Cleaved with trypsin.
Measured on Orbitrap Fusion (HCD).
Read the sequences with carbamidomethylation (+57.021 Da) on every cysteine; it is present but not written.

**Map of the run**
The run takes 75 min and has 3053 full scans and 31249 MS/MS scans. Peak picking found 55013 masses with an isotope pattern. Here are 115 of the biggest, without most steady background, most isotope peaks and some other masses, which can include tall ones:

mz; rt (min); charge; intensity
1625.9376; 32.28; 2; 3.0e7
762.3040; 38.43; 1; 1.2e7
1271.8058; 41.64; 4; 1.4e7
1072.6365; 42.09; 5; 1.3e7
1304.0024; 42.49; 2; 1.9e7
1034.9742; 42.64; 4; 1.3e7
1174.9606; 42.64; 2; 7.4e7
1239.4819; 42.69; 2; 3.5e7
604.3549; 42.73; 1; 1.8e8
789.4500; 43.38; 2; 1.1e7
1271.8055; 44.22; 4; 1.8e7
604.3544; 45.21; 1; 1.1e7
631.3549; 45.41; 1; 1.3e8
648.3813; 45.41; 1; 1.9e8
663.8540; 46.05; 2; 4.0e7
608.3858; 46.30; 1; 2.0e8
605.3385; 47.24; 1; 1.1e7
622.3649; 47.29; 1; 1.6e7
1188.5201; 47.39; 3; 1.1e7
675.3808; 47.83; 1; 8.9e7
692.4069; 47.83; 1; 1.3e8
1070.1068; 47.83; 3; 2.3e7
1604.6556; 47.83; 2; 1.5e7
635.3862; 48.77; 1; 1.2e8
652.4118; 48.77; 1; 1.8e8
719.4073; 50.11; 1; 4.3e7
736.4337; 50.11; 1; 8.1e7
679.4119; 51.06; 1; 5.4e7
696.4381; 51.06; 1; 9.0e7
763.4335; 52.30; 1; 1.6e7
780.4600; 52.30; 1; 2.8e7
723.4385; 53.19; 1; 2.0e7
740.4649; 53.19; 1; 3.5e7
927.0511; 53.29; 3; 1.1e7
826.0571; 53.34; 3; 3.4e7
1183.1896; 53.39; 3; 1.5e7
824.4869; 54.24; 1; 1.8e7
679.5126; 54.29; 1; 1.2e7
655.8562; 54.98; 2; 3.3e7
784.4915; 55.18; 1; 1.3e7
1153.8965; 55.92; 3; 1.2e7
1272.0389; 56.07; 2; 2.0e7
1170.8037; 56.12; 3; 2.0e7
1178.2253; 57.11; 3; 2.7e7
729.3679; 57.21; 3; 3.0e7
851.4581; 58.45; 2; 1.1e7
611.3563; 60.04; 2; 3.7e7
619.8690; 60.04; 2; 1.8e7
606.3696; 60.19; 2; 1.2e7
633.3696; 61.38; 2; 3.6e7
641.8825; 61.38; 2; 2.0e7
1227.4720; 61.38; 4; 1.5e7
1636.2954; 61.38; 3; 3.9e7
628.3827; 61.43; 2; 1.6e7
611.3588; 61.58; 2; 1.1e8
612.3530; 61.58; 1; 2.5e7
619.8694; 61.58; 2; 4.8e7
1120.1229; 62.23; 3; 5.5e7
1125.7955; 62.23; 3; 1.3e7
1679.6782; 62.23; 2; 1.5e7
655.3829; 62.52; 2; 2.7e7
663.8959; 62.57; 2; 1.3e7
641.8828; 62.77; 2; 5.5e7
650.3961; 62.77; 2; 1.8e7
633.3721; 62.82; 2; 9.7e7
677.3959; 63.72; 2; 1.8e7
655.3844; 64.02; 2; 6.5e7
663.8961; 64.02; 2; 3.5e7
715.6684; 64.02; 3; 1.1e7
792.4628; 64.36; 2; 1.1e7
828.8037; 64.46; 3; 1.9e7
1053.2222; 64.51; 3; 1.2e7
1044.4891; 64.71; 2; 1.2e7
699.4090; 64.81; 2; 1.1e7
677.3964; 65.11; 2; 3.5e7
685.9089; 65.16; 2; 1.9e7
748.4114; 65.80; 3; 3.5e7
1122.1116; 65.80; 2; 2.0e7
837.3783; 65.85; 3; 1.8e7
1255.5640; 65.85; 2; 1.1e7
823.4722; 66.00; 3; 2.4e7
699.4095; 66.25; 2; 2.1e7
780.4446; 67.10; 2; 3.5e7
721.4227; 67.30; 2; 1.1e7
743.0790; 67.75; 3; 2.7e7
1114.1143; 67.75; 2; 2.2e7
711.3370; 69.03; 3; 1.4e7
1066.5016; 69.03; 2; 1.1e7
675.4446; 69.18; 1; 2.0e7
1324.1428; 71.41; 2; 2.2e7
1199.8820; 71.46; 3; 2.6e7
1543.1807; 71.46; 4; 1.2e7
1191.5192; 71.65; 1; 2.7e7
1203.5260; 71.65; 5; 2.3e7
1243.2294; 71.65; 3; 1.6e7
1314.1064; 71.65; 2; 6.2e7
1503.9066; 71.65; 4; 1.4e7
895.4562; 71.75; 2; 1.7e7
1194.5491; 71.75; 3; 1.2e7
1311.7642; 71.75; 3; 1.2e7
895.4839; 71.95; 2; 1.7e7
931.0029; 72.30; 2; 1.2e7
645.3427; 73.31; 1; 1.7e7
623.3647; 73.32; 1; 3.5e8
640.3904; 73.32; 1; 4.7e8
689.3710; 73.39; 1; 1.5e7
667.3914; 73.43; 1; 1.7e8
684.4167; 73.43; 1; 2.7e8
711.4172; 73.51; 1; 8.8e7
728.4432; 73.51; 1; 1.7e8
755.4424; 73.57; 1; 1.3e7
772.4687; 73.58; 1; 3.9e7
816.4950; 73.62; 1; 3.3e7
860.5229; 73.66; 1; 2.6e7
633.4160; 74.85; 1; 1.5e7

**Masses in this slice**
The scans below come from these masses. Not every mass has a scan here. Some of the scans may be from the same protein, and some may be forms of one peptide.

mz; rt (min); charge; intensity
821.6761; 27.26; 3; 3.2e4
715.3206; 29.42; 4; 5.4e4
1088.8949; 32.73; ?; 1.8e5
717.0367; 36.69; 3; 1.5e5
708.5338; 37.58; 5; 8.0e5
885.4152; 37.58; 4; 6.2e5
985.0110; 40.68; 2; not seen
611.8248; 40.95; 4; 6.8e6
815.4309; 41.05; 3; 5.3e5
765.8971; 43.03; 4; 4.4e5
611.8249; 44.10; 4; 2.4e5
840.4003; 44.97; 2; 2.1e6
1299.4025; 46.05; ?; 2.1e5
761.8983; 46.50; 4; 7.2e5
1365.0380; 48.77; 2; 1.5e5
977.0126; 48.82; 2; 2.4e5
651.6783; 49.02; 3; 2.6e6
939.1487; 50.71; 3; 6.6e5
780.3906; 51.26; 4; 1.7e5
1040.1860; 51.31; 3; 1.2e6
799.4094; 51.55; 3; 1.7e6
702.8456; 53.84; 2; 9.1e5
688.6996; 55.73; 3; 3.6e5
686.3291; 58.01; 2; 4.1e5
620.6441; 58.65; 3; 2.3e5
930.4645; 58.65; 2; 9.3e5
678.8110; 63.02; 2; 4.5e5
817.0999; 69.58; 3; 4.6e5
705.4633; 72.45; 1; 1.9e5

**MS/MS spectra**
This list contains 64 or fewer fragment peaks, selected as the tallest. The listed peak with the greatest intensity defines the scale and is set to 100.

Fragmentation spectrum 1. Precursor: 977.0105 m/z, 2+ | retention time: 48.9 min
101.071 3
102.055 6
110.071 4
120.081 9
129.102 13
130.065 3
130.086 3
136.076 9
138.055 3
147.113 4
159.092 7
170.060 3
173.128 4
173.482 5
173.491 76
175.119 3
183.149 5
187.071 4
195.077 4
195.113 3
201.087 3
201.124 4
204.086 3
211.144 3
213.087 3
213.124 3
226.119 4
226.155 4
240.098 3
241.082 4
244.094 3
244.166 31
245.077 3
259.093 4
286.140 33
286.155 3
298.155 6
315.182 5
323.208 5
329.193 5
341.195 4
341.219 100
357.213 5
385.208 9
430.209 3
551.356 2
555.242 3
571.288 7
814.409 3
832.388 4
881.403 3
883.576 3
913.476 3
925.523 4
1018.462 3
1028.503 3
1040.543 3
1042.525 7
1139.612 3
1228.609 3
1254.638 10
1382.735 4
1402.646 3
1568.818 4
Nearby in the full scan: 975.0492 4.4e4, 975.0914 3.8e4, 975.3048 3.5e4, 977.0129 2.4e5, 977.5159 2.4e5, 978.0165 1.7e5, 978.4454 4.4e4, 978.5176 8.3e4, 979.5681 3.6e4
Putative peptide: ADVVWKDVDGVSMPIPPK 99%
Peak identities: 341.219 is y3+ | 286.140 is b3+ | 244.166 is y2+ | 129.102 is y1-H2O+ | 1254.638 is y12+ | 385.208 is b4+ | 159.092 is imm(W) | 571.288 is b5+ | 357.213 is a4+ | 315.182 is internal WK | 183.149 is internal PI-CO | 323.208 is y3-H2O+ | 147.113 is y1+ | 187.071 is b2+ | 1568.818 is y14+ | 226.155 is y2-H2O+ | 925.523 is y9+ | 1382.735 is y13+ | 430.209 is internal WKD | 1040.543 is y10+ | 1028.503 is b9+ | 814.409 is b7+ | 211.144 is internal PI | 130.086 is y1-NH3+ | 913.476 is b8+ | 195.113 is internal PP | 1139.612 is y11+ | 286.155 is internal VW | 551.356 is y5+

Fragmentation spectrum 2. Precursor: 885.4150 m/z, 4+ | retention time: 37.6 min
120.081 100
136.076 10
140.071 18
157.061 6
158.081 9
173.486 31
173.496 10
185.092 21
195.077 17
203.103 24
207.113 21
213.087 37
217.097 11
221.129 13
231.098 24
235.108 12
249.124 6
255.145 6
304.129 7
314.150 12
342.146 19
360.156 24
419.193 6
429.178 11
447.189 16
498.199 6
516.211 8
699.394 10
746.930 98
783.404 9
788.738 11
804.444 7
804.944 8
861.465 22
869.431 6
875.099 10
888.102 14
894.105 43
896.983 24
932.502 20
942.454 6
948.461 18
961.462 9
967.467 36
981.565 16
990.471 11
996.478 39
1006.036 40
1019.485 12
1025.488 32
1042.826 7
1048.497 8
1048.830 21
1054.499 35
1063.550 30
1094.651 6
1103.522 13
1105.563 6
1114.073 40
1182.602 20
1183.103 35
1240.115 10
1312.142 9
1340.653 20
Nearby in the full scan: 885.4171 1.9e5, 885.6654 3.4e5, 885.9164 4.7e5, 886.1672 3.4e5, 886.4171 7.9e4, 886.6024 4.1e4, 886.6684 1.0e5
Putative peptide: ETFSSSGYGGSDHTDFAANDGGQRLPGKGWIAPR 99%
Peak identities: 120.081 is imm(F) | 746.930 is y14++ | 894.105 is y26+++ | 1006.036 is y19++ | 1114.073 is y21++ | 996.478 is y29+++ | 213.087 is b2-H2O+ | 967.467 is y28+++ | 1054.499 is y31+++ | 1183.103 is y22++ 13C | 1025.488 is y30+++ | 1063.550 is y20++ | 896.983 is y17++ | 360.156 is b3-H2O+ | 203.103 is a2+ | 231.098 is b2+ | 861.465 is y16++ | 207.113 is internal FS-CO | 1340.653 is y26++ | 932.502 is y18++ | 1182.602 is y22++ | 948.461 is y27+++ | 981.565 is y9+ | 447.189 is b4-H2O+ | 221.129 is internal TF-CO | 1103.522 is y32+++ | 235.108 is internal FS | 217.097 is internal FS-H2O | 788.738 is y22+++ | 875.099 is y25+++ | 1240.115 is y23++ | 699.394 is y6+ | 136.076 is imm(Y) | 1312.142 is y25++ | 804.944 is y15++ 13C | 804.444 is y15++ | 1105.563 is y21-NH3++ | 249.124 is internal TF | 1094.651 is y10+ | 255.145 is y2-NH3+

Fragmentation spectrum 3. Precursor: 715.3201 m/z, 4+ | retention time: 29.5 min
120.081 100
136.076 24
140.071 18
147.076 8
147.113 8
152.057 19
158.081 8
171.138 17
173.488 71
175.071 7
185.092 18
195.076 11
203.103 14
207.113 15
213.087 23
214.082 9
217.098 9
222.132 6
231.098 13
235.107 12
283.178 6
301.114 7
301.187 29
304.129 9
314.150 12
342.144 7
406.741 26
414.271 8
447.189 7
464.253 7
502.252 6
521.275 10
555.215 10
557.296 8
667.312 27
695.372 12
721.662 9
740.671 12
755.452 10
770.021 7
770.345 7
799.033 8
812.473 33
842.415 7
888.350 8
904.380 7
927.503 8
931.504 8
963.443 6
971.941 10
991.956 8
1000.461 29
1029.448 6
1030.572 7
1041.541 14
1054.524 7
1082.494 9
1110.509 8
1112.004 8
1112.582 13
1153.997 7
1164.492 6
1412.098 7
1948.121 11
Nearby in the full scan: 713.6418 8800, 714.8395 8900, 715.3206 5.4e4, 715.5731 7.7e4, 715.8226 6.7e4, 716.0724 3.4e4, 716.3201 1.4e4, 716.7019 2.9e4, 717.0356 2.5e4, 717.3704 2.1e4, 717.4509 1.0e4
Against scan 2, the neutral mass is about 680.38 Da lighter. Recurring here: that scan's b2+. Moved by the same mass, divided by the ion's charge: that scan's y9+ to 301.187 (y3+ here), y10+ to 414.271 (y4+ here), y14++ to 406.741 (y8++ here), y15++ to 464.253 (y9++ here), y16++ to 521.275 (y10++ here).
Putative peptide: ETFSSSGYGGSDHTDFAANDGGQRLPGK 99%
Peak identities: 120.081 is imm(F) | 812.473 is y8+ | 301.187 is y3+ | 1000.461 is y20++ | 667.312 is y20+++ | 406.741 is y8++ | 136.076 is imm(Y) | 213.087 is b2-H2O+ | 207.113 is internal FS-CO | 1041.541 is y10+ | 203.103 is a2+ | 1112.582 is y11+ | 231.098 is b2+ | 235.107 is internal FS | 740.671 is y22+++ | 755.452 is y7+ | 971.941 is y19++ | 521.275 is y10++ | 217.098 is internal FS-H2O | 721.662 is y21+++ | 1110.509 is y22++ | 147.076 is internal SS-CO | 414.271 is y4+ | 991.956 is y20-NH3++ | 927.503 is y9+ | 147.113 is y1+ | 464.253 is y9++ | 301.114 is internal AND | 175.071 is internal SS | 842.415 is y16++ | 447.189 is b4-H2O+ | 963.443 is y19-NH3++ | 283.178 is y3-H2O+

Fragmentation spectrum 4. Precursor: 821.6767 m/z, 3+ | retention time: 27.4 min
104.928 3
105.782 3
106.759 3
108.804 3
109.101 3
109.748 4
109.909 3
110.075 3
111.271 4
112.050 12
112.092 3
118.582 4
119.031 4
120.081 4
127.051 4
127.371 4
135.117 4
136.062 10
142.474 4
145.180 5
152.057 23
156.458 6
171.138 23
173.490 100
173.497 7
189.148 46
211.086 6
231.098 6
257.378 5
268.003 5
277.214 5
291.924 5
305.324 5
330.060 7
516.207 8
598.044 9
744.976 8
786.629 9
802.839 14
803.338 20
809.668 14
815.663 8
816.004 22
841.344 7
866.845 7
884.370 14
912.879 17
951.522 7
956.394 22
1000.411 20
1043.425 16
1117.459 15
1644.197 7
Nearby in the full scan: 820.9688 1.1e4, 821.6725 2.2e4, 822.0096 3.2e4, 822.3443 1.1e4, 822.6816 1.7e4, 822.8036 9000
Compared with scan 3, this peptide measures about 395.24 Da lighter. The peaks in common include scan 3's b2+. Moved by the same mass, divided by the ion's charge: that scan's y20++ to 802.839 (y16++ here), y22++ to 912.879 (y18++ here).
Putative peptide: ETFSSSGYGGSDHTDFAANDGGQR 90%
Peak identities: 956.394 is y19++ | 816.004 is prec-NH3+++ | 803.338 is y16++ 13C | 912.879 is y18++ | 1043.425 is y21++ | 884.370 is y17++ | 802.839 is y16++ | 815.663 is prec-H2O+++ | 744.976 is y22+++ | 841.344 is b8-H2O+ | 231.098 is b2+ | 120.081 is imm(F)

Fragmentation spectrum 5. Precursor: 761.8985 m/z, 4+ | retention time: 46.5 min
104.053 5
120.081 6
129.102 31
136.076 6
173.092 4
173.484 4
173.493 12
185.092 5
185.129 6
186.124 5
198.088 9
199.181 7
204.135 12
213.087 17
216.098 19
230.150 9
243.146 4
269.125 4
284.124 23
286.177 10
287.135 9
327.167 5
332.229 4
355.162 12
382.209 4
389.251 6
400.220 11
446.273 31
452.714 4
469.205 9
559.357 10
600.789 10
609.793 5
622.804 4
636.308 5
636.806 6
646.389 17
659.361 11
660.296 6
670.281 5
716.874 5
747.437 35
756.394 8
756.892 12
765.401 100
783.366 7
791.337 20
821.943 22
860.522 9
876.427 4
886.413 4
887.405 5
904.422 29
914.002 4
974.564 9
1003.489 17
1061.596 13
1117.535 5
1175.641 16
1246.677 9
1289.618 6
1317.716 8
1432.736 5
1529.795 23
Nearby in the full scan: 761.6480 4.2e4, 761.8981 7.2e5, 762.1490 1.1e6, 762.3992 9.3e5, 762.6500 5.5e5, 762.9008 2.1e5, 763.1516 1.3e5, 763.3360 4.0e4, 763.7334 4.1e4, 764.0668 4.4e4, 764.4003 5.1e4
Putative peptide: TKNGDSGMLVNTALLPDAANSNITSIGGKGK 99%
Peak identities: 765.401 is y16++ | 747.437 is y8+ | 129.102 is y1-H2O+ | 446.273 is y5+ | 904.422 is b9+ | 1529.795 is y16+ | 284.124 is internal PDA | 821.943 is y17++ | 791.337 is b8+ | 216.098 is internal NT | 646.389 is y7+ | 1003.489 is b10+ | 213.087 is internal PD | 1175.641 is y12+ | 1061.596 is y11+ | 355.162 is internal PDAA | 756.892 is y16-NH3++ | 204.135 is y2+ | 400.220 is internal NTAL | 659.361 is y14++ | 286.177 is internal TAL | 559.357 is y6+ | 600.789 is b12-H2O++ | 469.205 is internal PDAAN | 860.522 is y9+ | 198.088 is internal NT-H2O | 1246.677 is y13+ | 974.564 is y10+ | 230.150 is b2+ | 287.135 is internal NTA | 1317.716 is y14+ | 756.394 is y16-H2O++ | 660.296 is b7+ | 636.806 is b13-H2O++ 13C | 389.251 is y4+ | 1289.618 is b13+ | 185.129 is internal AL | 104.053 is imm(M) | 327.167 is b3-NH3+ | 185.092 is internal PD-CO | 1117.535 is b11+ | 716.874 is y15++ | 636.308 is b13-H2O++ | 609.793 is b12++ | 1432.736 is y15+ | 186.124 is y2-H2O+ | 269.125 is internal NTA-H2O | 452.714 is b9++ | 332.229 is y3+ | 876.427 is a9+ | 914.002 is y19++ | 243.146 is internal KN | 886.413 is b9-H2O+ | 173.092 is internal TA

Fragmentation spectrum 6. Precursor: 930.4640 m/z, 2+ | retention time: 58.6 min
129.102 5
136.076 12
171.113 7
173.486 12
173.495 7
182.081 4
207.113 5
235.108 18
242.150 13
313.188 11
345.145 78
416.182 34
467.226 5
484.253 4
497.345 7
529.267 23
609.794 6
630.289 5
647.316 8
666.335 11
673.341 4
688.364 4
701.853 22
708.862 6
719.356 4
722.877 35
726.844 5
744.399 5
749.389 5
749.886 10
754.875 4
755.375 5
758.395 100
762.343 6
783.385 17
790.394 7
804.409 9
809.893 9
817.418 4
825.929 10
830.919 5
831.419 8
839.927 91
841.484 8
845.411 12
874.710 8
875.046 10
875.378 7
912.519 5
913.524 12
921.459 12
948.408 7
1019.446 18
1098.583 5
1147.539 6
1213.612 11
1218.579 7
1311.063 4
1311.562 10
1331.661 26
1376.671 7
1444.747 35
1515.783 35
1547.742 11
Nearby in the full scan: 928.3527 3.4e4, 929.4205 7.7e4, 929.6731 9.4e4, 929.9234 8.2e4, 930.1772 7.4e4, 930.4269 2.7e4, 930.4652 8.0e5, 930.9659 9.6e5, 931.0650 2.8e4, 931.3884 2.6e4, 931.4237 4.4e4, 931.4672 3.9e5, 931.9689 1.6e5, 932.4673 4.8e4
Putative peptide: AVAAGNYDDAAKALLAYY 99%
Peak identities: 758.395 is b16++ | 839.927 is b17++ | 345.145 is y2+ | 1515.783 is b16+ | 1444.747 is b15+ | 722.877 is b15++ | 416.182 is y3+ | 1331.661 is b14+ | 529.267 is y4+ | 235.108 is internal AY | 1019.446 is b11+ | 242.150 is b3+ | 845.411 is y16++ | 136.076 is imm(Y) | 921.459 is prec-H2O++ | 1547.742 is y14+ | 313.188 is b4+ | 1213.612 is y11+ | 666.335 is b14++ | 749.886 is b16-NH3++ | 809.893 is y15++ | 647.316 is b7+ | 841.484 is y7+ | 831.419 is b17-NH3++ | 1376.671 is y12+ | 948.408 is b10+ | 1218.579 is b13+ | 171.113 is b2+ | 762.343 is b8+ | 1147.539 is b12+ | 609.794 is b13++ | 912.519 is y8+ | 749.389 is b16-H2O++ | 467.226 is b6-NH3+ | 207.113 is internal AY-CO | 830.919 is b17-H2O++ | 1098.583 is y10+ | 630.289 is b7-NH3+ | 182.081 is y1+ | 484.253 is b6+

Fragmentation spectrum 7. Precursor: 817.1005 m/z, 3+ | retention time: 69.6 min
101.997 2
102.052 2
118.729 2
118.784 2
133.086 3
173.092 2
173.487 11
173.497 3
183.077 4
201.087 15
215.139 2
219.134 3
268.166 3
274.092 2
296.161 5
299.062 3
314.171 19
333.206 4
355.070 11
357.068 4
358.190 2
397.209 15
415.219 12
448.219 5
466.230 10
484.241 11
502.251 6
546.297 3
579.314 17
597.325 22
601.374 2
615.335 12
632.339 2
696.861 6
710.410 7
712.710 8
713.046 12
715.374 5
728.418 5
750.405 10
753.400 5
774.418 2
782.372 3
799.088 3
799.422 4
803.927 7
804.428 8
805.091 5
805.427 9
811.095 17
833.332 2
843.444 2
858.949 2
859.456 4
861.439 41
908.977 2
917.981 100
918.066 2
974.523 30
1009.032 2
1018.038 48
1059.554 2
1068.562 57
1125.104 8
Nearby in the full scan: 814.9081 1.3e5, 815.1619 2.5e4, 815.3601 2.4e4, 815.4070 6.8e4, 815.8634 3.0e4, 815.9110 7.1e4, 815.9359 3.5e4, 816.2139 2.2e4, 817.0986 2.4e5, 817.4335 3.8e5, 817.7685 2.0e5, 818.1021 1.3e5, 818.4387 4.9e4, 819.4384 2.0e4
Putative peptide: EAITSIIDTLETATFKPAGDISR 99%
Peak identities: 917.981 is y17++ | 1068.562 is y20++ | 1018.038 is y19++ | 861.439 is y16++ | 974.523 is y18++ | 597.325 is b6-H2O+ | 314.171 is b3+ | 811.095 is prec-H2O+++ | 201.087 is b2+ | 397.209 is b4-H2O+ | 713.046 is y20+++ 13C | 615.335 is b6+ | 415.219 is b4+ | 484.241 is b5-H2O+ | 750.405 is y21+++ | 1125.104 is y21++ | 804.428 is y15++ 13C | 712.710 is y20+++ | 710.410 is b7-H2O+ | 803.927 is y15++ | 696.861 is y13++ | 502.251 is b5+ | 715.374 is y7+ | 728.418 is b7+ | 753.400 is y14++ | 296.161 is b3-H2O+ | 183.077 is b2-H2O+ | 859.456 is b16-NH3++ | 546.297 is y10++ | 908.977 is y17-H2O++ | 843.444 is b8+ | 1009.032 is y19-H2O++ | 173.092 is a2+ | 858.949 is b16-H2O++ | 632.339 is y12++ | 358.190 is y7++ | 1059.554 is y20-H2O++ | 215.139 is internal IT

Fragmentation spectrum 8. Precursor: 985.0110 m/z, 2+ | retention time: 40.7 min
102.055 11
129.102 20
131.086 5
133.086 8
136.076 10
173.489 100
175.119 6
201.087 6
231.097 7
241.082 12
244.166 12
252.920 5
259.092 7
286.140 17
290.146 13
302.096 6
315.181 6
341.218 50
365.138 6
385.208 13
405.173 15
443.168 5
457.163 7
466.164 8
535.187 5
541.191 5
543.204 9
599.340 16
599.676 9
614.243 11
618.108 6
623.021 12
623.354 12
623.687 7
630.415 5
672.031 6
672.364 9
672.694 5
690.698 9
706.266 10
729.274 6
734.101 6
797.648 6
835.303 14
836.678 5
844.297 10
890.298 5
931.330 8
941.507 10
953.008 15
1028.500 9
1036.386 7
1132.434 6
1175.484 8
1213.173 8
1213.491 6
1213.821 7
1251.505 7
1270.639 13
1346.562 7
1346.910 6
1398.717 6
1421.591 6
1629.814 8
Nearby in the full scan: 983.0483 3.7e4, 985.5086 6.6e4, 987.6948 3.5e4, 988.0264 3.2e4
Against scan 1, this peptide measures about 16.00 Da heavier. The peaks in common include scan 1's b3+, b4+, b9+, y2+ and y3+. Shifted by that mass: scan 1's y9+ to 941.507, y12+ to 1270.639, y13+ to 1398.717.
Putative peptide: ADVVWKDVDGVSM[+15.9949]PIPPK 90%
Peak identities: 341.218 is y3+ | 129.102 is y1-H2O+ | 286.140 is b3+ | 953.008 is prec-CH4SO++ | 385.208 is b4+ | 1270.639 is y12+ | 244.166 is y2+ | 941.507 is y9+ | 1028.500 is b9+ | 1398.717 is y13+

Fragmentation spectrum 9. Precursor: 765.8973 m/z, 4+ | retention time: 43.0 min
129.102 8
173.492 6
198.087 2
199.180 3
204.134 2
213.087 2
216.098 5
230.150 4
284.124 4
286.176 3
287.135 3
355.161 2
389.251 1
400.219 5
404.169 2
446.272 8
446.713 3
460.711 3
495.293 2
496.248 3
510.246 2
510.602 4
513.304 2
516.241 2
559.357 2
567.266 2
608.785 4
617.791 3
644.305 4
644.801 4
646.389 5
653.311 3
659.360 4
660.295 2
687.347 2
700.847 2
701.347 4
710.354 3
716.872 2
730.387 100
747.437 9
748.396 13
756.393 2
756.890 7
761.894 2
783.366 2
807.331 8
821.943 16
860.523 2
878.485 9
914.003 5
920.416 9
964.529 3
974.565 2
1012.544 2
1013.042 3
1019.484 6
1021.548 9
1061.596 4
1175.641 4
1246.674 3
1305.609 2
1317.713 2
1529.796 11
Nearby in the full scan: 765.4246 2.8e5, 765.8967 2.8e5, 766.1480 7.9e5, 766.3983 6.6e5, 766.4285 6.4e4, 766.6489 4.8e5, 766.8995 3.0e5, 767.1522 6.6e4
Against scan 5, the neutral mass is about 16.00 Da heavier. The peaks in common include scan 5's y12+, y13+, y14+, y14++, y15++, y16+, y17++ and y19++. Shifted by that mass, divided by the ion's charge: that scan's b8+ to 807.331, b9+ to 920.416, b9++ to 460.711, b10+ to 1019.484, b12++ to 617.791.
Putative peptide: TKNGDSGM[+15.9949]LVNTALLPDAANSNITSIGGKGK 99%
Peak identities: 821.943 is y17++ | 1529.796 is y16+ | 920.416 is b9+ | 747.437 is y8+ | 878.485 is y18++ | 1021.548 is y21++ | 807.331 is b8+ | 129.102 is y1-H2O+ | 446.272 is y5+ | 756.890 is y16-NH3++ | 1019.484 is b10+ | 400.219 is internal NTAL | 216.098 is internal NT | 914.003 is y19++ | 646.389 is y7+ | 644.801 is b13-NH3++ | 644.305 is b13-H2O++ | 284.124 is internal PDA | 608.785 is b12-H2O++ | 1175.641 is y12+ | 230.150 is b2+ | 659.360 is y14++ | 510.602 is y16+++ | 1061.596 is y11+ | 964.529 is y20++ | 286.176 is internal TAL | 460.711 is b9++ | 1013.042 is y21-NH3++ | 287.135 is internal NTA | 617.791 is b12++ | 653.311 is b13++ | 1246.674 is y13+ | 204.134 is y2+ | 516.241 is b5+ | 716.872 is y15++ | 213.087 is internal PD | 404.169 is b8++ | 756.393 is y16-H2O++ | 355.161 is internal PDAA | 1012.544 is y21-H2O++ | 198.087 is internal NT-H2O | 559.357 is y6+ | 567.266 is b11++ | 700.847 is b14-H2O++ | 1305.609 is b13+ | 974.565 is y10+ | 660.295 is b7+ | 860.523 is y9+ | 1317.713 is y14+ | 510.246 is b10++ | 389.251 is y4+

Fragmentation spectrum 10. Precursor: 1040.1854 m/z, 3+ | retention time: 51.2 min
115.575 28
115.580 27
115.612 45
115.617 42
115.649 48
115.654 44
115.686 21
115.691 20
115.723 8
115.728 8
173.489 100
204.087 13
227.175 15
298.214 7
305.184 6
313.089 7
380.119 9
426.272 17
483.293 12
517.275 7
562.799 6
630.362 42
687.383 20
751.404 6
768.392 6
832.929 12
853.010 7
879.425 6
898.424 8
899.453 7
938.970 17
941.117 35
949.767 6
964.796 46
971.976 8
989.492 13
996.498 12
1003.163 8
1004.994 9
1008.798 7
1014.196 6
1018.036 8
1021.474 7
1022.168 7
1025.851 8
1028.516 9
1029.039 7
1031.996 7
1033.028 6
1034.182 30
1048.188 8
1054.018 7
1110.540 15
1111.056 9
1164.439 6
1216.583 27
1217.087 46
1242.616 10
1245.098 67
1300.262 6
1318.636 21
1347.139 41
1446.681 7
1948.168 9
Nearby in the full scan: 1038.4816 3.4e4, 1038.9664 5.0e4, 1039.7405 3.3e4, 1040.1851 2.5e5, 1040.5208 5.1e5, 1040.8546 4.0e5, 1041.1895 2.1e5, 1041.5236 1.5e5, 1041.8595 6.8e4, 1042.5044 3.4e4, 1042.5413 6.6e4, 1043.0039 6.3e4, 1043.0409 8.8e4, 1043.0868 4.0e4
Putative peptide: ILAQGFGPDNQTPDYTYLKGDITAAYSAK 99%
Peak identities: 1245.098 is y23++ | 964.796 is y27+++ | 1217.087 is y22++ 13C | 630.362 is b6+ | 1347.139 is y25++ | 941.117 is y26+++ | 1034.182 is prec-H2O+++ | 1216.583 is y22++ | 1318.636 is y24++ | 687.383 is b7+ | 938.970 is y17++ | 426.272 is b4+ | 227.175 is b2+ | 1110.540 is y20++ | 989.492 is y18++ | 483.293 is b5+ | 996.498 is y10+ | 832.929 is y15++ | 1242.616 is b12+ | 298.214 is b3+ | 899.453 is b9+ | 1446.681 is y27++ | 751.404 is y14++ | 305.184 is y3+ | 562.799 is y11++

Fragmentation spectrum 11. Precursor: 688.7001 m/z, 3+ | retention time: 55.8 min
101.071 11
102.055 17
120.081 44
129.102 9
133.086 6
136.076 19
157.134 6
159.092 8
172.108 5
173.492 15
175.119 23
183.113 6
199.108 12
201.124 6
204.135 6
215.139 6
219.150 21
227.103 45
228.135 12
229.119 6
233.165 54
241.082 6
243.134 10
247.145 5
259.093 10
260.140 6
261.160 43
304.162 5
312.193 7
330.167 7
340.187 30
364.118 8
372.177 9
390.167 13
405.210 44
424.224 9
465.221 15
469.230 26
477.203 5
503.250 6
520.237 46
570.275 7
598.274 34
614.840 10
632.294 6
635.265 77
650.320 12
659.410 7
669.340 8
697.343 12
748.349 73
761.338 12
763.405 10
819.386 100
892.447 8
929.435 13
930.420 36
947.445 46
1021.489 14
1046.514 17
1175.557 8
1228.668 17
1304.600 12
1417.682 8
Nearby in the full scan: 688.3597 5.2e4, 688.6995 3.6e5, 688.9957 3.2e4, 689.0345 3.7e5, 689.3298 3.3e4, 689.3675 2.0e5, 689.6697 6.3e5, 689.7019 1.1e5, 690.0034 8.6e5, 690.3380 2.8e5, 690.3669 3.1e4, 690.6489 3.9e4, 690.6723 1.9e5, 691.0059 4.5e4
Putative peptide: FVM[+15.9949]TDLLPGTWQVLKDGK 60%
Peak identities: 120.081 is imm(F) | 219.150 is a2+ | 1228.668 is y11+ | 101.071 is imm(Q) | 614.840 is y11++ | 129.102 is y1-H2O+ | 159.092 is imm(W) | 659.410 is y6+ | 204.135 is y2+ | 247.145 is b2+
Likely also present: IFYPEIEEVQALDDTER [z=3] - 175.119 is y1+ | 261.160 is b2+ | 304.162 is y2+ | 405.210 is y3+ | 424.224 is b3+ | 520.237 is y4+ | 635.265 is y5+ | 650.320 is b5+ | 748.349 is y6+ | 763.405 is b6+ | 819.386 is y7+ | 892.447 is b7+ | 947.445 is y8+ | 1021.489 is b8+ | 1046.514 is y9+ | 1175.557 is y10+ | 1304.600 is y11+ | 1417.682 is y12+

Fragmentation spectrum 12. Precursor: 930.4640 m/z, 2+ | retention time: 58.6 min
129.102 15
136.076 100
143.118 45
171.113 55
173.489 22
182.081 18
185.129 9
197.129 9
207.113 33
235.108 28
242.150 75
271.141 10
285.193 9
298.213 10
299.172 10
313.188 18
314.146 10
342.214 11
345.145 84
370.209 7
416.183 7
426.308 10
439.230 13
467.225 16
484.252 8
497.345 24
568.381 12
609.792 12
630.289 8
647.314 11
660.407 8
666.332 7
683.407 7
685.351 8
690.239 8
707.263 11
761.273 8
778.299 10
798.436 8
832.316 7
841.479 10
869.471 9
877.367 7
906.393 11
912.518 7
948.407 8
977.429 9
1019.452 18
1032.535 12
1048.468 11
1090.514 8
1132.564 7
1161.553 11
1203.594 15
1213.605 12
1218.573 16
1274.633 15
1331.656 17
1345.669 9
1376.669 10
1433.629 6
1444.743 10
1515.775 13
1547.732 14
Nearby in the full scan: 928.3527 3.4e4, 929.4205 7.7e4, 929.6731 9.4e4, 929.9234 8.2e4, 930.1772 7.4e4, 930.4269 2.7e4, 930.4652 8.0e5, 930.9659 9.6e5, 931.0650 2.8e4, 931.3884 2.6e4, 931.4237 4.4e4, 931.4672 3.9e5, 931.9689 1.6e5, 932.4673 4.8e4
The same precursor as scan 6 and at about the same time. Recurring here: scan 6's y1+, y2+, y3+, y7+, y8+, y11+, y12+ and y14+.
Putative peptide: AVAAGNYDDAAKALLAYY 99%
Peak identities: 136.076 is imm(Y) | 345.145 is y2+ | 242.150 is b3+ | 171.113 is b2+ | 143.118 is a2+ | 207.113 is internal AY-CO | 235.108 is internal AY | 313.188 is b4+ | 1019.452 is b11+ | 182.081 is y1+ | 1331.656 is b14+ | 1218.573 is b13+ | 467.225 is b6-NH3+ | 1547.732 is y14+ | 1515.775 is b16+ | 1213.605 is y11+ | 609.792 is b13++ | 647.314 is b7+ | 342.214 is a5+ | 298.213 is internal ALL | 841.479 is y7+ | 299.172 is internal VAAG | 1444.743 is b15+ | 1376.669 is y12+ | 314.146 is internal AAGN | 426.308 is internal KALL | 185.129 is internal AL | 285.193 is a4+ | 630.289 is b7-NH3+ | 484.252 is b6+ | 948.407 is b10+ | 370.209 is b5+ | 416.183 is y3+ | 666.332 is b14++ | 912.518 is y8+ | 877.367 is b9+

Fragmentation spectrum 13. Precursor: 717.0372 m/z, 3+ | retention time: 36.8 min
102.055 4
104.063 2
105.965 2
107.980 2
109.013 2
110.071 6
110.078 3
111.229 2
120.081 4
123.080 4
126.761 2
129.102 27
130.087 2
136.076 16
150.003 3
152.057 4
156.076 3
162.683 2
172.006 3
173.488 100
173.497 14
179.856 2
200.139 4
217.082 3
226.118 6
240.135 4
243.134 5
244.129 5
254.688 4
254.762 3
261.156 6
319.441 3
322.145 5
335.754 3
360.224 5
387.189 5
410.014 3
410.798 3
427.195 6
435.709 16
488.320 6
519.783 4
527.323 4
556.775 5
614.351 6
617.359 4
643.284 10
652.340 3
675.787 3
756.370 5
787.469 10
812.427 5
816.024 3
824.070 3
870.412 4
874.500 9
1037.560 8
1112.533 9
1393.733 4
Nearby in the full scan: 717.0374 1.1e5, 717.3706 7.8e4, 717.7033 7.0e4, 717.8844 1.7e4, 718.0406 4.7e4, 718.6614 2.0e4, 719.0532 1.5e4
Putative peptide: KDFDHINLEYSGLEKVNK 99%
Peak identities: 129.102 is y1-H2O+ | 136.076 is imm(Y) | 435.709 is b7++ | 787.469 is y7+ | 643.284 is b5+ | 1112.533 is b9+ | 874.500 is y8+ | 1037.560 is y9+ | 110.071 is imm(H) | 261.156 is y2+ | 488.320 is y4+ | 427.195 is b7-NH3++ | 226.118 is b2-H2O+ | 756.370 is b6+ | 322.145 is b5++ | 556.775 is b9++ | 387.189 is internal SGLE | 360.224 is y3+ | 244.129 is b2+ | 870.412 is b7+ | 617.359 is y5+ | 102.055 is imm(E) | 120.081 is imm(F) | 1393.733 is y12+ | 130.087 is y1-NH3+

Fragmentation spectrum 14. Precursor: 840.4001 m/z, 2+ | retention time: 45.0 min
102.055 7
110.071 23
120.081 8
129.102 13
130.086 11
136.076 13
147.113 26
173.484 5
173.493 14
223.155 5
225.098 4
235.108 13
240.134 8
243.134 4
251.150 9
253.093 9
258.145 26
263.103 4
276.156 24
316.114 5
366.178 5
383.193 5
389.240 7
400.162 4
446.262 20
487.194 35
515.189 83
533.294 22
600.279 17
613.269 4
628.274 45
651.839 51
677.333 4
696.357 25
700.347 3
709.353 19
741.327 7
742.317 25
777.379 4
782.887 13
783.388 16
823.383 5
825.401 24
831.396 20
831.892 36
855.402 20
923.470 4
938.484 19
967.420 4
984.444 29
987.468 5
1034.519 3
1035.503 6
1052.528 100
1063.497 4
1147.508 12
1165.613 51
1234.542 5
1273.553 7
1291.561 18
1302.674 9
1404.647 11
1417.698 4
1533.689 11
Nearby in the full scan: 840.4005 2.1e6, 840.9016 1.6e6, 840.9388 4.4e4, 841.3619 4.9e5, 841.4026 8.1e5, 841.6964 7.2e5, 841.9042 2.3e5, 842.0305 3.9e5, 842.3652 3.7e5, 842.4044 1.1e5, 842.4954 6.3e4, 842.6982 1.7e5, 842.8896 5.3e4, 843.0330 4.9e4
Putative peptide: DFDHINLEYSGLEK 99%
Peak identities: 1052.528 is y9+ | 515.189 is b4+ | 651.839 is y11++ | 1165.613 is y10+ | 628.274 is b5+ | 831.892 is prec-NH3++ | 487.194 is a4+ | 984.444 is b8+ | 258.145 is y2-H2O+ | 147.113 is y1+ | 742.317 is b6+ | 696.357 is y6+ | 825.401 is y7+ | 276.156 is y2+ | 110.071 is imm(H) | 533.294 is y5+ | 831.396 is prec-H2O++ | 446.262 is y4+ | 855.402 is b7+ | 938.484 is y8+ | 709.353 is y12++ | 1291.561 is b11+ | 600.279 is a5+ | 783.388 is y13++ 13C | 129.102 is y1-H2O+ | 235.108 is a2+ | 136.076 is imm(Y) | 782.887 is y13++ | 1147.508 is b9+ | 1404.647 is b12+ | 130.086 is y1-NH3+ | 1533.689 is b13+ | 251.150 is internal HI | 253.093 is internal DH | 1302.674 is y11+ | 120.081 is imm(F) | 389.240 is y3+ | 1273.553 is b11-H2O+ | 102.055 is imm(E) | 1035.503 is y9-NH3+ | 223.155 is internal HI-CO | 366.178 is internal DHI | 1234.542 is b10+ | 225.098 is internal DH-CO | 263.103 is b2+ | 967.420 is b8-NH3+ | 243.134 is internal LE | 400.162 is internal FDH | 1417.698 is y12+ | 700.347 is y12-H2O++ | 1034.519 is y9-H2O+

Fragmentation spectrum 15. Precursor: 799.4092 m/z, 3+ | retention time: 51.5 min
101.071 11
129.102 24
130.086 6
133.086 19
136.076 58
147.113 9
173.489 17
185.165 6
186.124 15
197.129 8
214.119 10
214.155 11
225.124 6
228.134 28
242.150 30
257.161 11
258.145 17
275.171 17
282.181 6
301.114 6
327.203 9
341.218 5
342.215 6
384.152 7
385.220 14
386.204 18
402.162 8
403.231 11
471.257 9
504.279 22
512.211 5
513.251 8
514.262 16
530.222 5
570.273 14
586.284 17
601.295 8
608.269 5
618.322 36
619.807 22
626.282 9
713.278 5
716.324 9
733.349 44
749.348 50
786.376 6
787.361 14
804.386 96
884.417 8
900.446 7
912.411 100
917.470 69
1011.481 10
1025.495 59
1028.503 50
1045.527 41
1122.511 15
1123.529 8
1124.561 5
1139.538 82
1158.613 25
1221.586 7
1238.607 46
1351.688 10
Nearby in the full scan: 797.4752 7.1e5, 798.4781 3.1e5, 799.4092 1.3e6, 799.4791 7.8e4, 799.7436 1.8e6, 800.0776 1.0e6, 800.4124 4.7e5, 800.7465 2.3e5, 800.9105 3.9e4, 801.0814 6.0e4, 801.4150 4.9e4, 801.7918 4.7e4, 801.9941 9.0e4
Putative peptide: KAAAEDYYLNVIQIADNTQQK 99%
Peak identities: 912.411 is b8+ | 804.386 is y7+ | 1139.538 is b10+ | 917.470 is y8+ | 1025.495 is b9+ | 136.076 is imm(Y) | 749.348 is b7+ | 1028.503 is y9-NH3+ | 1238.607 is b11+ | 733.349 is y6+ | 1045.527 is y9+ | 618.322 is y5+ | 242.150 is internal IQ | 228.134 is internal LN | 1158.613 is y10+ | 129.102 is y1-H2O+ | 504.279 is y4+ | 619.807 is b11++ | 386.204 is y3-NH3+ | 586.284 is b6+ | 258.145 is y2-NH3+ | 275.171 is y2+ | 514.262 is y9-H2O++ | 186.124 is internal NV-CO | 1122.511 is b10-NH3+ | 385.220 is y3-H2O+ | 787.361 is y7-NH3+ | 570.273 is b10++ | 403.231 is y3+ | 214.155 is internal IQ-CO | 257.161 is y2-H2O+ | 101.071 is imm(Q) | 214.119 is internal NV | 1351.688 is b12+ | 147.113 is y1+ | 716.324 is y6-NH3+ | 471.257 is b5+ | 327.203 is internal LNV | 402.162 is internal ADNT | 601.295 is y5-NH3+ | 884.417 is a8+ | 513.251 is b9++ | 1221.586 is b11-NH3+ | 900.446 is y8-NH3+ | 342.215 is b4+ | 301.114 is internal ADN | 130.086 is y1-NH3+ | 786.376 is y7-H2O+ | 341.218 is internal VIQ

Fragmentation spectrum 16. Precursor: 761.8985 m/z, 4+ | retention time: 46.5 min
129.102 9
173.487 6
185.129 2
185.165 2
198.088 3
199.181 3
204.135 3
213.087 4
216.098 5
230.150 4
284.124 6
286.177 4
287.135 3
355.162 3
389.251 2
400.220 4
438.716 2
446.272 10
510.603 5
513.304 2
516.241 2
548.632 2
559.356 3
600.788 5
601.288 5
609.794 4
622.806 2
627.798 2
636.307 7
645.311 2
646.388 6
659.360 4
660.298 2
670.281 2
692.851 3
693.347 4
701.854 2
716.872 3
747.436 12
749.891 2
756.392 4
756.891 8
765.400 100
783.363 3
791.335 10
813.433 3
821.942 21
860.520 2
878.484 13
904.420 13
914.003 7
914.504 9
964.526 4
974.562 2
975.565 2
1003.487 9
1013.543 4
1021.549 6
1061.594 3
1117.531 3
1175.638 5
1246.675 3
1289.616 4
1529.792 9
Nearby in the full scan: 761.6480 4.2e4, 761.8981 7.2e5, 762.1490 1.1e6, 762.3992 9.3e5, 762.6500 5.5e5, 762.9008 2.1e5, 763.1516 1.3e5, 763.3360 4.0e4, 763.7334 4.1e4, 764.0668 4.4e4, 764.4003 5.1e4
The same precursor as scan 5 and at about the same time. Recurring here: scan 5's y12+, y13+, y14++, y15++, y16+, y16++, y17++ and y19++.
Putative peptide: TKNGDSGMLVNTALLPDAANSNITSIGGKGK 99%
Peak identities: 765.400 is y16++ | 821.942 is y17++ | 904.420 is b9+ | 878.484 is y18++ | 747.436 is y8+ | 446.272 is y5+ | 791.335 is b8+ | 1529.792 is y16+ | 1003.487 is b10+ | 129.102 is y1-H2O+ | 914.504 is y19++ 13C | 756.891 is y16-NH3++ | 914.003 is y19++ | 636.307 is b13-H2O++ | 1021.549 is y21++ | 646.388 is y7+ | 284.124 is internal PDA | 216.098 is internal NT | 1175.638 is y12+ | 510.603 is y16+++ | 601.288 is b12-H2O++ 13C | 600.788 is b12-H2O++ | 964.526 is y20++ | 659.360 is y14++ | 400.220 is internal NTAL | 609.794 is b12++ | 693.347 is b14-NH3++ | 230.150 is b2+ | 213.087 is internal PD | 286.177 is internal TAL | 756.392 is y16-H2O++ | 1289.616 is b13+ | 198.088 is internal NT-H2O | 1246.675 is y13+ | 716.872 is y15++ | 559.356 is y6+ | 1061.594 is y11+ | 287.135 is internal NTA | 355.162 is internal PDAA | 204.135 is y2+ | 692.851 is b14-H2O++ | 813.433 is y17-NH3++ | 1117.531 is b11+ | 701.854 is b14++ | 645.311 is b13++ | 860.520 is y9+ | 389.251 is y4+ | 185.129 is internal AL | 660.298 is b7+ | 975.565 is y10+ 13C | 974.562 is y10+ | 516.241 is b5+

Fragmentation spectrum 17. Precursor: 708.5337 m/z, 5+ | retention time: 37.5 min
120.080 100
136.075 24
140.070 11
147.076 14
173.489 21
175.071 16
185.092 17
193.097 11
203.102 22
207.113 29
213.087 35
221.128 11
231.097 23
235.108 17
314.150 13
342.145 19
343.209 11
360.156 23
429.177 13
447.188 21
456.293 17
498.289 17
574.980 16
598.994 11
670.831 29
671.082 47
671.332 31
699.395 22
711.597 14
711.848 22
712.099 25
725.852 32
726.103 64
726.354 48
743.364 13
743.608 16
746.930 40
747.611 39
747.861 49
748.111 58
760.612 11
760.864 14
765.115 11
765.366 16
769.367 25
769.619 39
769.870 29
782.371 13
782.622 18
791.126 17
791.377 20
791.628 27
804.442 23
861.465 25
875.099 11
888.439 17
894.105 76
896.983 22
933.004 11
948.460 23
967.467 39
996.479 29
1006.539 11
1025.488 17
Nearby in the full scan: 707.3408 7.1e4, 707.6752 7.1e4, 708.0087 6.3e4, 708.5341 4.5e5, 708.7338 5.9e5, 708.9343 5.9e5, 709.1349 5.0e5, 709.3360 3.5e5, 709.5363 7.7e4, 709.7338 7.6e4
The same neutral mass as scan 2, in a different charge state and at about the same time. Recurring here: scan 2's y16++, y17++, y25+++, y26+++, y27+++, y28+++, y29+++ and y30+++.
Putative peptide: ETFSSSGYGGSDHTDFAANDGGQRLPGKGWIAPR 90%
Peak identities: 120.080 is imm(F) | 894.105 is y26+++ | 746.930 is y14++ | 967.467 is y28+++ | 213.087 is b2-H2O+ | 996.479 is y29+++ | 861.465 is y16++ | 136.075 is imm(Y) | 231.097 is b2+ | 360.156 is b3-H2O+ | 948.460 is y27+++ | 804.442 is y15++ | 699.395 is y6+ | 203.102 is a2+ | 896.983 is y17++ | 447.188 is b4-H2O+ | 1025.488 is y30+++ | 498.289 is y14+++ | 456.293 is y4+ | 875.099 is y25+++ | 343.209 is y3+

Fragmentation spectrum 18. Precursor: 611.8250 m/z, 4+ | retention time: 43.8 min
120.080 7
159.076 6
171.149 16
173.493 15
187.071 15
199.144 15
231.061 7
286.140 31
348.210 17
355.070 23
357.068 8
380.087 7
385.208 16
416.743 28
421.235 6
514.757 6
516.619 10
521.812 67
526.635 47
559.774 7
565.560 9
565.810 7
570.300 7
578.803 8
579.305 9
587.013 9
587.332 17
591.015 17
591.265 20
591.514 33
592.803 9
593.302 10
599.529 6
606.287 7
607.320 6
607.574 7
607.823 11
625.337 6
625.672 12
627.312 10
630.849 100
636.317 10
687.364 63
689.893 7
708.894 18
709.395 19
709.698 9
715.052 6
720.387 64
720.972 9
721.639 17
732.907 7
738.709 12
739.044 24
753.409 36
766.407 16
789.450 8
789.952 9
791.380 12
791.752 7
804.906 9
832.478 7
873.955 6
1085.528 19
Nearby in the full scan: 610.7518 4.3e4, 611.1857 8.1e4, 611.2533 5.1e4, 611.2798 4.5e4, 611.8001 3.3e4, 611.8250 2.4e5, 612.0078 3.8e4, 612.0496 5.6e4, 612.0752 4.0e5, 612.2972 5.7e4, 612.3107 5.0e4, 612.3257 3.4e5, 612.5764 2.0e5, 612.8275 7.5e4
Against scan 1, this peptide measures about 491.26 Da heavier. The peaks in common include scan 1's b2+, b3+ and b4+. Moved by the same mass: that scan's y3+ to 832.478 (y7+ here).
Putative peptide: ADVVWKDVDGVSMPIPPKTHPR 99%
Peak identities: 630.849 is y11++ | 521.812 is y9++ | 720.387 is y19+++ | 687.364 is y18+++ | 753.409 is y20+++ | 286.140 is b3+ | 416.743 is y7++ | 1085.528 is b10+ | 709.395 is y13++ 13C | 708.894 is y13++ | 587.332 is y10++ | 348.210 is y9+++ | 171.149 is internal VV-CO | 766.407 is y14++ | 385.208 is b4+ | 187.071 is b2+ | 199.144 is internal VV | 625.672 is y17+++ 13C | 607.823 is prec-NH3++++ 13C | 627.312 is b12-H2O++ | 593.302 is b11++ 13C | 636.317 is b12++ | 592.803 is b11++ | 607.574 is prec-NH3++++ | 791.752 is y21+++ | 832.478 is y7+ | 625.337 is y17+++ | 607.320 is prec-H2O++++ | 514.757 is b9++ | 159.076 is a2+

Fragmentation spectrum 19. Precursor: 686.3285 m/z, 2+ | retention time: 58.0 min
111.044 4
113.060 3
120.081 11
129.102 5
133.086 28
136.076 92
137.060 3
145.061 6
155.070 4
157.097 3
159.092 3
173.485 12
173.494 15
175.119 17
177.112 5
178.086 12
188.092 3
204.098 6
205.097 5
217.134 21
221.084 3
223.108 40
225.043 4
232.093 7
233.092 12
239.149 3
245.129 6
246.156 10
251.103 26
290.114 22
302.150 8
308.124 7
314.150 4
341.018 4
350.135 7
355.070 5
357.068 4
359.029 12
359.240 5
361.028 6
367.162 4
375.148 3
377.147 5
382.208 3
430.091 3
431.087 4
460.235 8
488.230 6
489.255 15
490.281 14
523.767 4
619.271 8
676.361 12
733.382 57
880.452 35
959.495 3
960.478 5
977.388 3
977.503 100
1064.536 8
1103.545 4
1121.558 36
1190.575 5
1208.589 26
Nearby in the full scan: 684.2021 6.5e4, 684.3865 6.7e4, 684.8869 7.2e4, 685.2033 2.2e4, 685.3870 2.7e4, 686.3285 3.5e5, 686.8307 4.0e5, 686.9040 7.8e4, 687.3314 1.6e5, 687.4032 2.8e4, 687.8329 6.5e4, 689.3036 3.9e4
Putative peptide: YSGSPFGWMIAR 99%
Peak identities: 977.503 is y8+ | 136.076 is imm(Y) | 733.382 is y6+ | 223.108 is a2+ | 1121.558 is y10+ | 880.452 is y7+ | 1208.589 is y11+ | 251.103 is b2+ | 290.114 is b3-H2O+ | 217.134 is internal PF-CO | 175.119 is y1+ | 489.255 is y8++ | 490.281 is y4+ | 233.092 is b2-H2O+ | 676.361 is y5+ | 120.081 is imm(F) | 246.156 is y2+ | 619.271 is internal PFGWM | 1064.536 is y9+ | 302.150 is internal PFG | 308.124 is b3+ | 232.093 is internal SGS | 488.230 is internal PFGW | 245.129 is internal PF | 145.061 is internal SG | 359.240 is y3+ | 960.478 is y8-NH3+ | 377.147 is b4-H2O+ | 205.097 is internal FG | 1190.575 is y11-H2O+ | 523.767 is y9-H2O++ | 1103.545 is y10-H2O+ | 375.148 is internal GWM | 159.092 is imm(W)

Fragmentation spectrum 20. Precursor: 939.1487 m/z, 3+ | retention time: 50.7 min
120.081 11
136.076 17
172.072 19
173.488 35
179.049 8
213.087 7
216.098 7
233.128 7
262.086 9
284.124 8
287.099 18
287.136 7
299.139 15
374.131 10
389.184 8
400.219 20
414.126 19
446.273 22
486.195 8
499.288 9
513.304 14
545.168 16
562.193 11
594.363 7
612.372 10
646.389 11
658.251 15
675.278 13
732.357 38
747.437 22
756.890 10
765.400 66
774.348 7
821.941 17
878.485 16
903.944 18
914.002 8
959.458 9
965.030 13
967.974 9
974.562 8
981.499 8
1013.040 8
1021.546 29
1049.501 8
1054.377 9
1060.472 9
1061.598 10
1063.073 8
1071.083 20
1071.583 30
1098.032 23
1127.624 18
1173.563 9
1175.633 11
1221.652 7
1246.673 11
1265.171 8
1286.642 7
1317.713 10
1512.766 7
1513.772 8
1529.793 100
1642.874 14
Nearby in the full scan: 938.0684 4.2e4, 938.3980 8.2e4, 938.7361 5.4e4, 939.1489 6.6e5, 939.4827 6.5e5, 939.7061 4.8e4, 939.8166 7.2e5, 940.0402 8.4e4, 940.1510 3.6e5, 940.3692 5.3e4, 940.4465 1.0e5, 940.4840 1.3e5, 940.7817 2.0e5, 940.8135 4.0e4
Compared with scan 5, this peptide measures about 229.14 Da lighter. The peaks in common include scan 5's y11+, y12+, y13+, y14+, y16+, y16++, y17++ and y19++. Shifted by that mass: that scan's b8+ to 562.193 (b6+ here), b9+ to 675.278 (b7+ here), b10+ to 774.348 (b8+ here), b13+ to 1060.472 (b11+ here).
Putative peptide: NGDSGMLVNTALLPDAANSNITSIGGKGK 99%
Peak identities: 1529.793 is y16+ | 765.400 is y16++ | 1071.583 is y22++ 13C | 1021.546 is y21++ | 446.273 is y5+ | 747.437 is y8+ | 400.219 is internal NTAL | 1071.083 is y22++ | 172.072 is b2+ | 414.126 is b5-NH3+ | 287.099 is b3+ | 1127.624 is y23++ | 821.941 is y17++ | 878.485 is y18++ | 545.168 is b6-NH3+ | 658.251 is b7-NH3+ | 1642.874 is y17+ | 675.278 is b7+ | 1175.633 is y12+ | 1246.673 is y13+ | 562.193 is b6+ | 646.389 is y7+ | 1317.713 is y14+ | 374.131 is b4+ | 1061.598 is y11+ | 756.890 is y16-NH3++ | 1173.563 is b12+ | 1060.472 is b11+ | 914.002 is y19++ | 389.184 is internal SGML | 1513.772 is y16-NH3+ 13C | 284.124 is internal PDA | 974.562 is y10+ | 1013.040 is y21-NH3++ | 1265.171 is y26++ | 774.348 is b8+ | 1512.766 is y16-NH3+ | 1221.652 is y25++ | 216.098 is internal NT | 287.136 is internal NTA | 213.087 is internal PD | 1286.642 is b13+

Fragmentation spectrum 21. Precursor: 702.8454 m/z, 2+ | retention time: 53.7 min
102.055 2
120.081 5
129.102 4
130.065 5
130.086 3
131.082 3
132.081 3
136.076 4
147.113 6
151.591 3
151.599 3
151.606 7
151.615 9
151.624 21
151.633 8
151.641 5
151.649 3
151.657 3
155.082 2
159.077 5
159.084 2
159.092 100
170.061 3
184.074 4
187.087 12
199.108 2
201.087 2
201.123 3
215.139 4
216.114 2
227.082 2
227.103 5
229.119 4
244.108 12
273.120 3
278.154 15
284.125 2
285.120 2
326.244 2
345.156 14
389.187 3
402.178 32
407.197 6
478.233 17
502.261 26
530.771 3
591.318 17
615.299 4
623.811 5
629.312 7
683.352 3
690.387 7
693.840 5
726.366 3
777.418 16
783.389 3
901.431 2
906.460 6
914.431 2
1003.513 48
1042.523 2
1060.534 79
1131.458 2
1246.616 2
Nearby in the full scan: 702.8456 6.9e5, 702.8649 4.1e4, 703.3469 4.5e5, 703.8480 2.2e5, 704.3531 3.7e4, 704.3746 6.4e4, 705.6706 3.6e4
Putative peptide: TGWGPESVIAEMK 99%
Peak identities: 159.092 is imm(W) | 1060.534 is y10+ | 1003.513 is y9+ | 402.178 is b4+ | 502.261 is y9++ | 591.318 is y5+ | 478.233 is y4+ | 777.418 is y7+ | 278.154 is y2+ | 345.156 is b3+ | 244.108 is internal GW | 690.387 is y6+ | 906.460 is y8+ | 147.113 is y1+ | 407.197 is y3+ | 623.811 is y11++ | 227.103 is internal PE | 693.840 is prec-H2O++ | 159.077 is b2+ | 129.102 is y1-H2O+ | 615.299 is y11-NH3++ | 530.771 is y10++ | 389.187 is y3-H2O+ | 130.086 is y1-NH3+ | 131.082 is a2+ | 201.087 is internal AE | 1042.523 is y10-H2O+ | 216.114 is internal GW-CO | 1246.616 is y11+ | 199.108 is internal PE-CO | 102.055 is imm(E) | 284.125 is internal GPE | 155.082 is internal GP

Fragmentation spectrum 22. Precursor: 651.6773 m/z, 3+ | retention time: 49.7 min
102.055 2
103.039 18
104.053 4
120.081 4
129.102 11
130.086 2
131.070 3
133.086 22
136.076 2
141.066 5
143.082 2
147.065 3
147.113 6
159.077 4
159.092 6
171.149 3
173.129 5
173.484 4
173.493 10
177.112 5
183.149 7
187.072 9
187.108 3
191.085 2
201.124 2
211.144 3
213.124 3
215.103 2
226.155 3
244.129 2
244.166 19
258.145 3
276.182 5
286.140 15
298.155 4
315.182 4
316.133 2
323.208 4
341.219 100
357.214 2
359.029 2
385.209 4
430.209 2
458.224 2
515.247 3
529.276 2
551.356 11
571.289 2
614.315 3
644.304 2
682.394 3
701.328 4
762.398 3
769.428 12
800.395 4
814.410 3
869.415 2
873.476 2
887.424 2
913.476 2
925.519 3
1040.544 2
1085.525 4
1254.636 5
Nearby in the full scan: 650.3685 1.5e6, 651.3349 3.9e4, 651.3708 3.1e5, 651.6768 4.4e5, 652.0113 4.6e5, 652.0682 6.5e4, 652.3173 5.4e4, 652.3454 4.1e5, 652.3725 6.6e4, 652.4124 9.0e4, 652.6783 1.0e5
Same neutral mass as scan 1, in a different charge state. The peaks in common include scan 1's b8+, y1+, y2+, y3+, y5+, y9+, y10+ and y12+.
Putative peptide: ADVVWKDVDGVSMPIPPK 99%
Peak identities: 341.219 is y3+ | 244.166 is y2+ | 286.140 is b3+ | 769.428 is y7+ | 129.102 is y1-H2O+ | 551.356 is y5+ | 187.072 is b2+ | 183.149 is internal PI-CO | 159.092 is imm(W) | 147.113 is y1+ | 1254.636 is y12+ | 276.182 is y5++ | 104.053 is imm(M) | 315.182 is internal WK | 385.209 is b4+ | 1085.525 is b10+ | 159.077 is a2+ | 323.208 is y3-H2O+ | 211.144 is internal PI | 226.155 is y2-H2O+ | 814.410 is b7+ | 187.108 is internal VS | 682.394 is y6+ | 258.145 is a3+ | 925.519 is y9+ | 571.289 is b5+ | 430.209 is internal WKD | 913.476 is b8+ | 244.129 is internal KD | 529.276 is internal VWKD | 130.086 is y1-NH3+ | 1040.544 is y10+ | 357.214 is a4+ | 215.103 is internal DV | 316.133 is internal SMP | 458.224 is internal KDVD

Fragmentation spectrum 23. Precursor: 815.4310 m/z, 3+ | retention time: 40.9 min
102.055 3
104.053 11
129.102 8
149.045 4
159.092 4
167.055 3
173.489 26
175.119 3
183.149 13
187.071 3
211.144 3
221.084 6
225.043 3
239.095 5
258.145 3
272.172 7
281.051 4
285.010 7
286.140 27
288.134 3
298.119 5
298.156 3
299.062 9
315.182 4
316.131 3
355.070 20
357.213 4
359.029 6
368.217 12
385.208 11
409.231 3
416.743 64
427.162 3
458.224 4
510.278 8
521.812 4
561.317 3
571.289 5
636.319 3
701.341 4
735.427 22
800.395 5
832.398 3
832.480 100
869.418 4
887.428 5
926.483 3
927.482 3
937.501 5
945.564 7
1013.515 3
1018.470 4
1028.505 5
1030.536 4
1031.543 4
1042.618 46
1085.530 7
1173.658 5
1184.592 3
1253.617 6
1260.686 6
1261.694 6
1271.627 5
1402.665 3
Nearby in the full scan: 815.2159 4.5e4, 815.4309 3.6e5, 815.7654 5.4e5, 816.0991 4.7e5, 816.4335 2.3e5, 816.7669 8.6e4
The same neutral mass as scan 18, in a different charge state, but 3 min earlier. Shared peaks include that scan's b2+, b3+, b4+, b10+, b12++, y7+, y7++ and y9++.
Putative peptide: ADVVWKDVDGVSMPIPPKTHPR 99%
Peak identities: 832.480 is y7+ | 416.743 is y7++ | 1042.618 is y9+ | 286.140 is b3+ | 735.427 is y6+ | 183.149 is internal PI-CO | 368.217 is y6++ | 385.208 is b4+ | 104.053 is imm(M) | 510.278 is y4+ | 945.564 is y8+ | 1085.530 is b10+ | 272.172 is y2+ | 1261.694 is y11+ 13C | 1260.686 is y11+ | 1253.617 is b12-H2O+ | 1028.505 is b9+ | 937.501 is y17++ | 571.289 is b5+ | 1173.658 is y10+ | 1271.627 is b12+ | 159.092 is imm(W) | 357.213 is a4+ | 1030.536 is y18++ | 458.224 is internal KDVD | 315.182 is internal WK | 521.812 is y9++ | 187.071 is b2+ | 211.144 is internal PI | 409.231 is y3+ | 175.119 is y1+ | 636.319 is b12++ | 1402.665 is b13+ | 258.145 is a3+ | 1184.592 is b11+ | 561.317 is internal PPKTH | 316.131 is internal SMP

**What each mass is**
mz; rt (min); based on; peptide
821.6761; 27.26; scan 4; ETFSSSGYGGSDHTDFAANDGGQR
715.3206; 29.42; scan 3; ETFSSSGYGGSDHTDFAANDGGQRLPGK
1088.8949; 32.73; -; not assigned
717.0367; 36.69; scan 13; KDFDHINLEYSGLEKVNK
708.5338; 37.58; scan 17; ETFSSSGYGGSDHTDFAANDGGQRLPGKGWIAPR
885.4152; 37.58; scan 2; ETFSSSGYGGSDHTDFAANDGGQRLPGKGWIAPR
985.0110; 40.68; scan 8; ADVVWKDVDGVSM[+15.9949]PIPPK
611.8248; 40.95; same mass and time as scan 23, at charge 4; ADVVWKDVDGVSMPIPPKTHPR
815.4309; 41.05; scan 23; ADVVWKDVDGVSMPIPPKTHPR
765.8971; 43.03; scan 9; TKNGDSGM[+15.9949]LVNTALLPDAANSNITSIGGKGK
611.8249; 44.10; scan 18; ADVVWKDVDGVSMPIPPKTHPR
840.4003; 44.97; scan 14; DFDHINLEYSGLEK
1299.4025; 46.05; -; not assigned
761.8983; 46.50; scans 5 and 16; TKNGDSGMLVNTALLPDAANSNITSIGGKGK
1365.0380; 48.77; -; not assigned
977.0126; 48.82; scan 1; ADVVWKDVDGVSMPIPPK
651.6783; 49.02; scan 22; ADVVWKDVDGVSMPIPPK
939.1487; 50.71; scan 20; NGDSGMLVNTALLPDAANSNITSIGGKGK
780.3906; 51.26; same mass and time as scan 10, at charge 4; ILAQGFGPDNQTPDYTYLKGDITAAYSAK
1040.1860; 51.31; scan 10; ILAQGFGPDNQTPDYTYLKGDITAAYSAK
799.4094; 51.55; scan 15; KAAAEDYYLNVIQIADNTQQK
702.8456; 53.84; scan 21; TGWGPESVIAEMK
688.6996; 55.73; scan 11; FVM[+15.9949]TDLLPGTWQVLKDGK (uncertain)
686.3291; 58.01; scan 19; YSGSPFGWMIAR
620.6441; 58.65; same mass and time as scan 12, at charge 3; AVAAGNYDDAAKALLAYY
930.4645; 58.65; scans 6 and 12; AVAAGNYDDAAKALLAYY
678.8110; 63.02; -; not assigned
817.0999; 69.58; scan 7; EAITSIIDTLETATFKPAGDISR
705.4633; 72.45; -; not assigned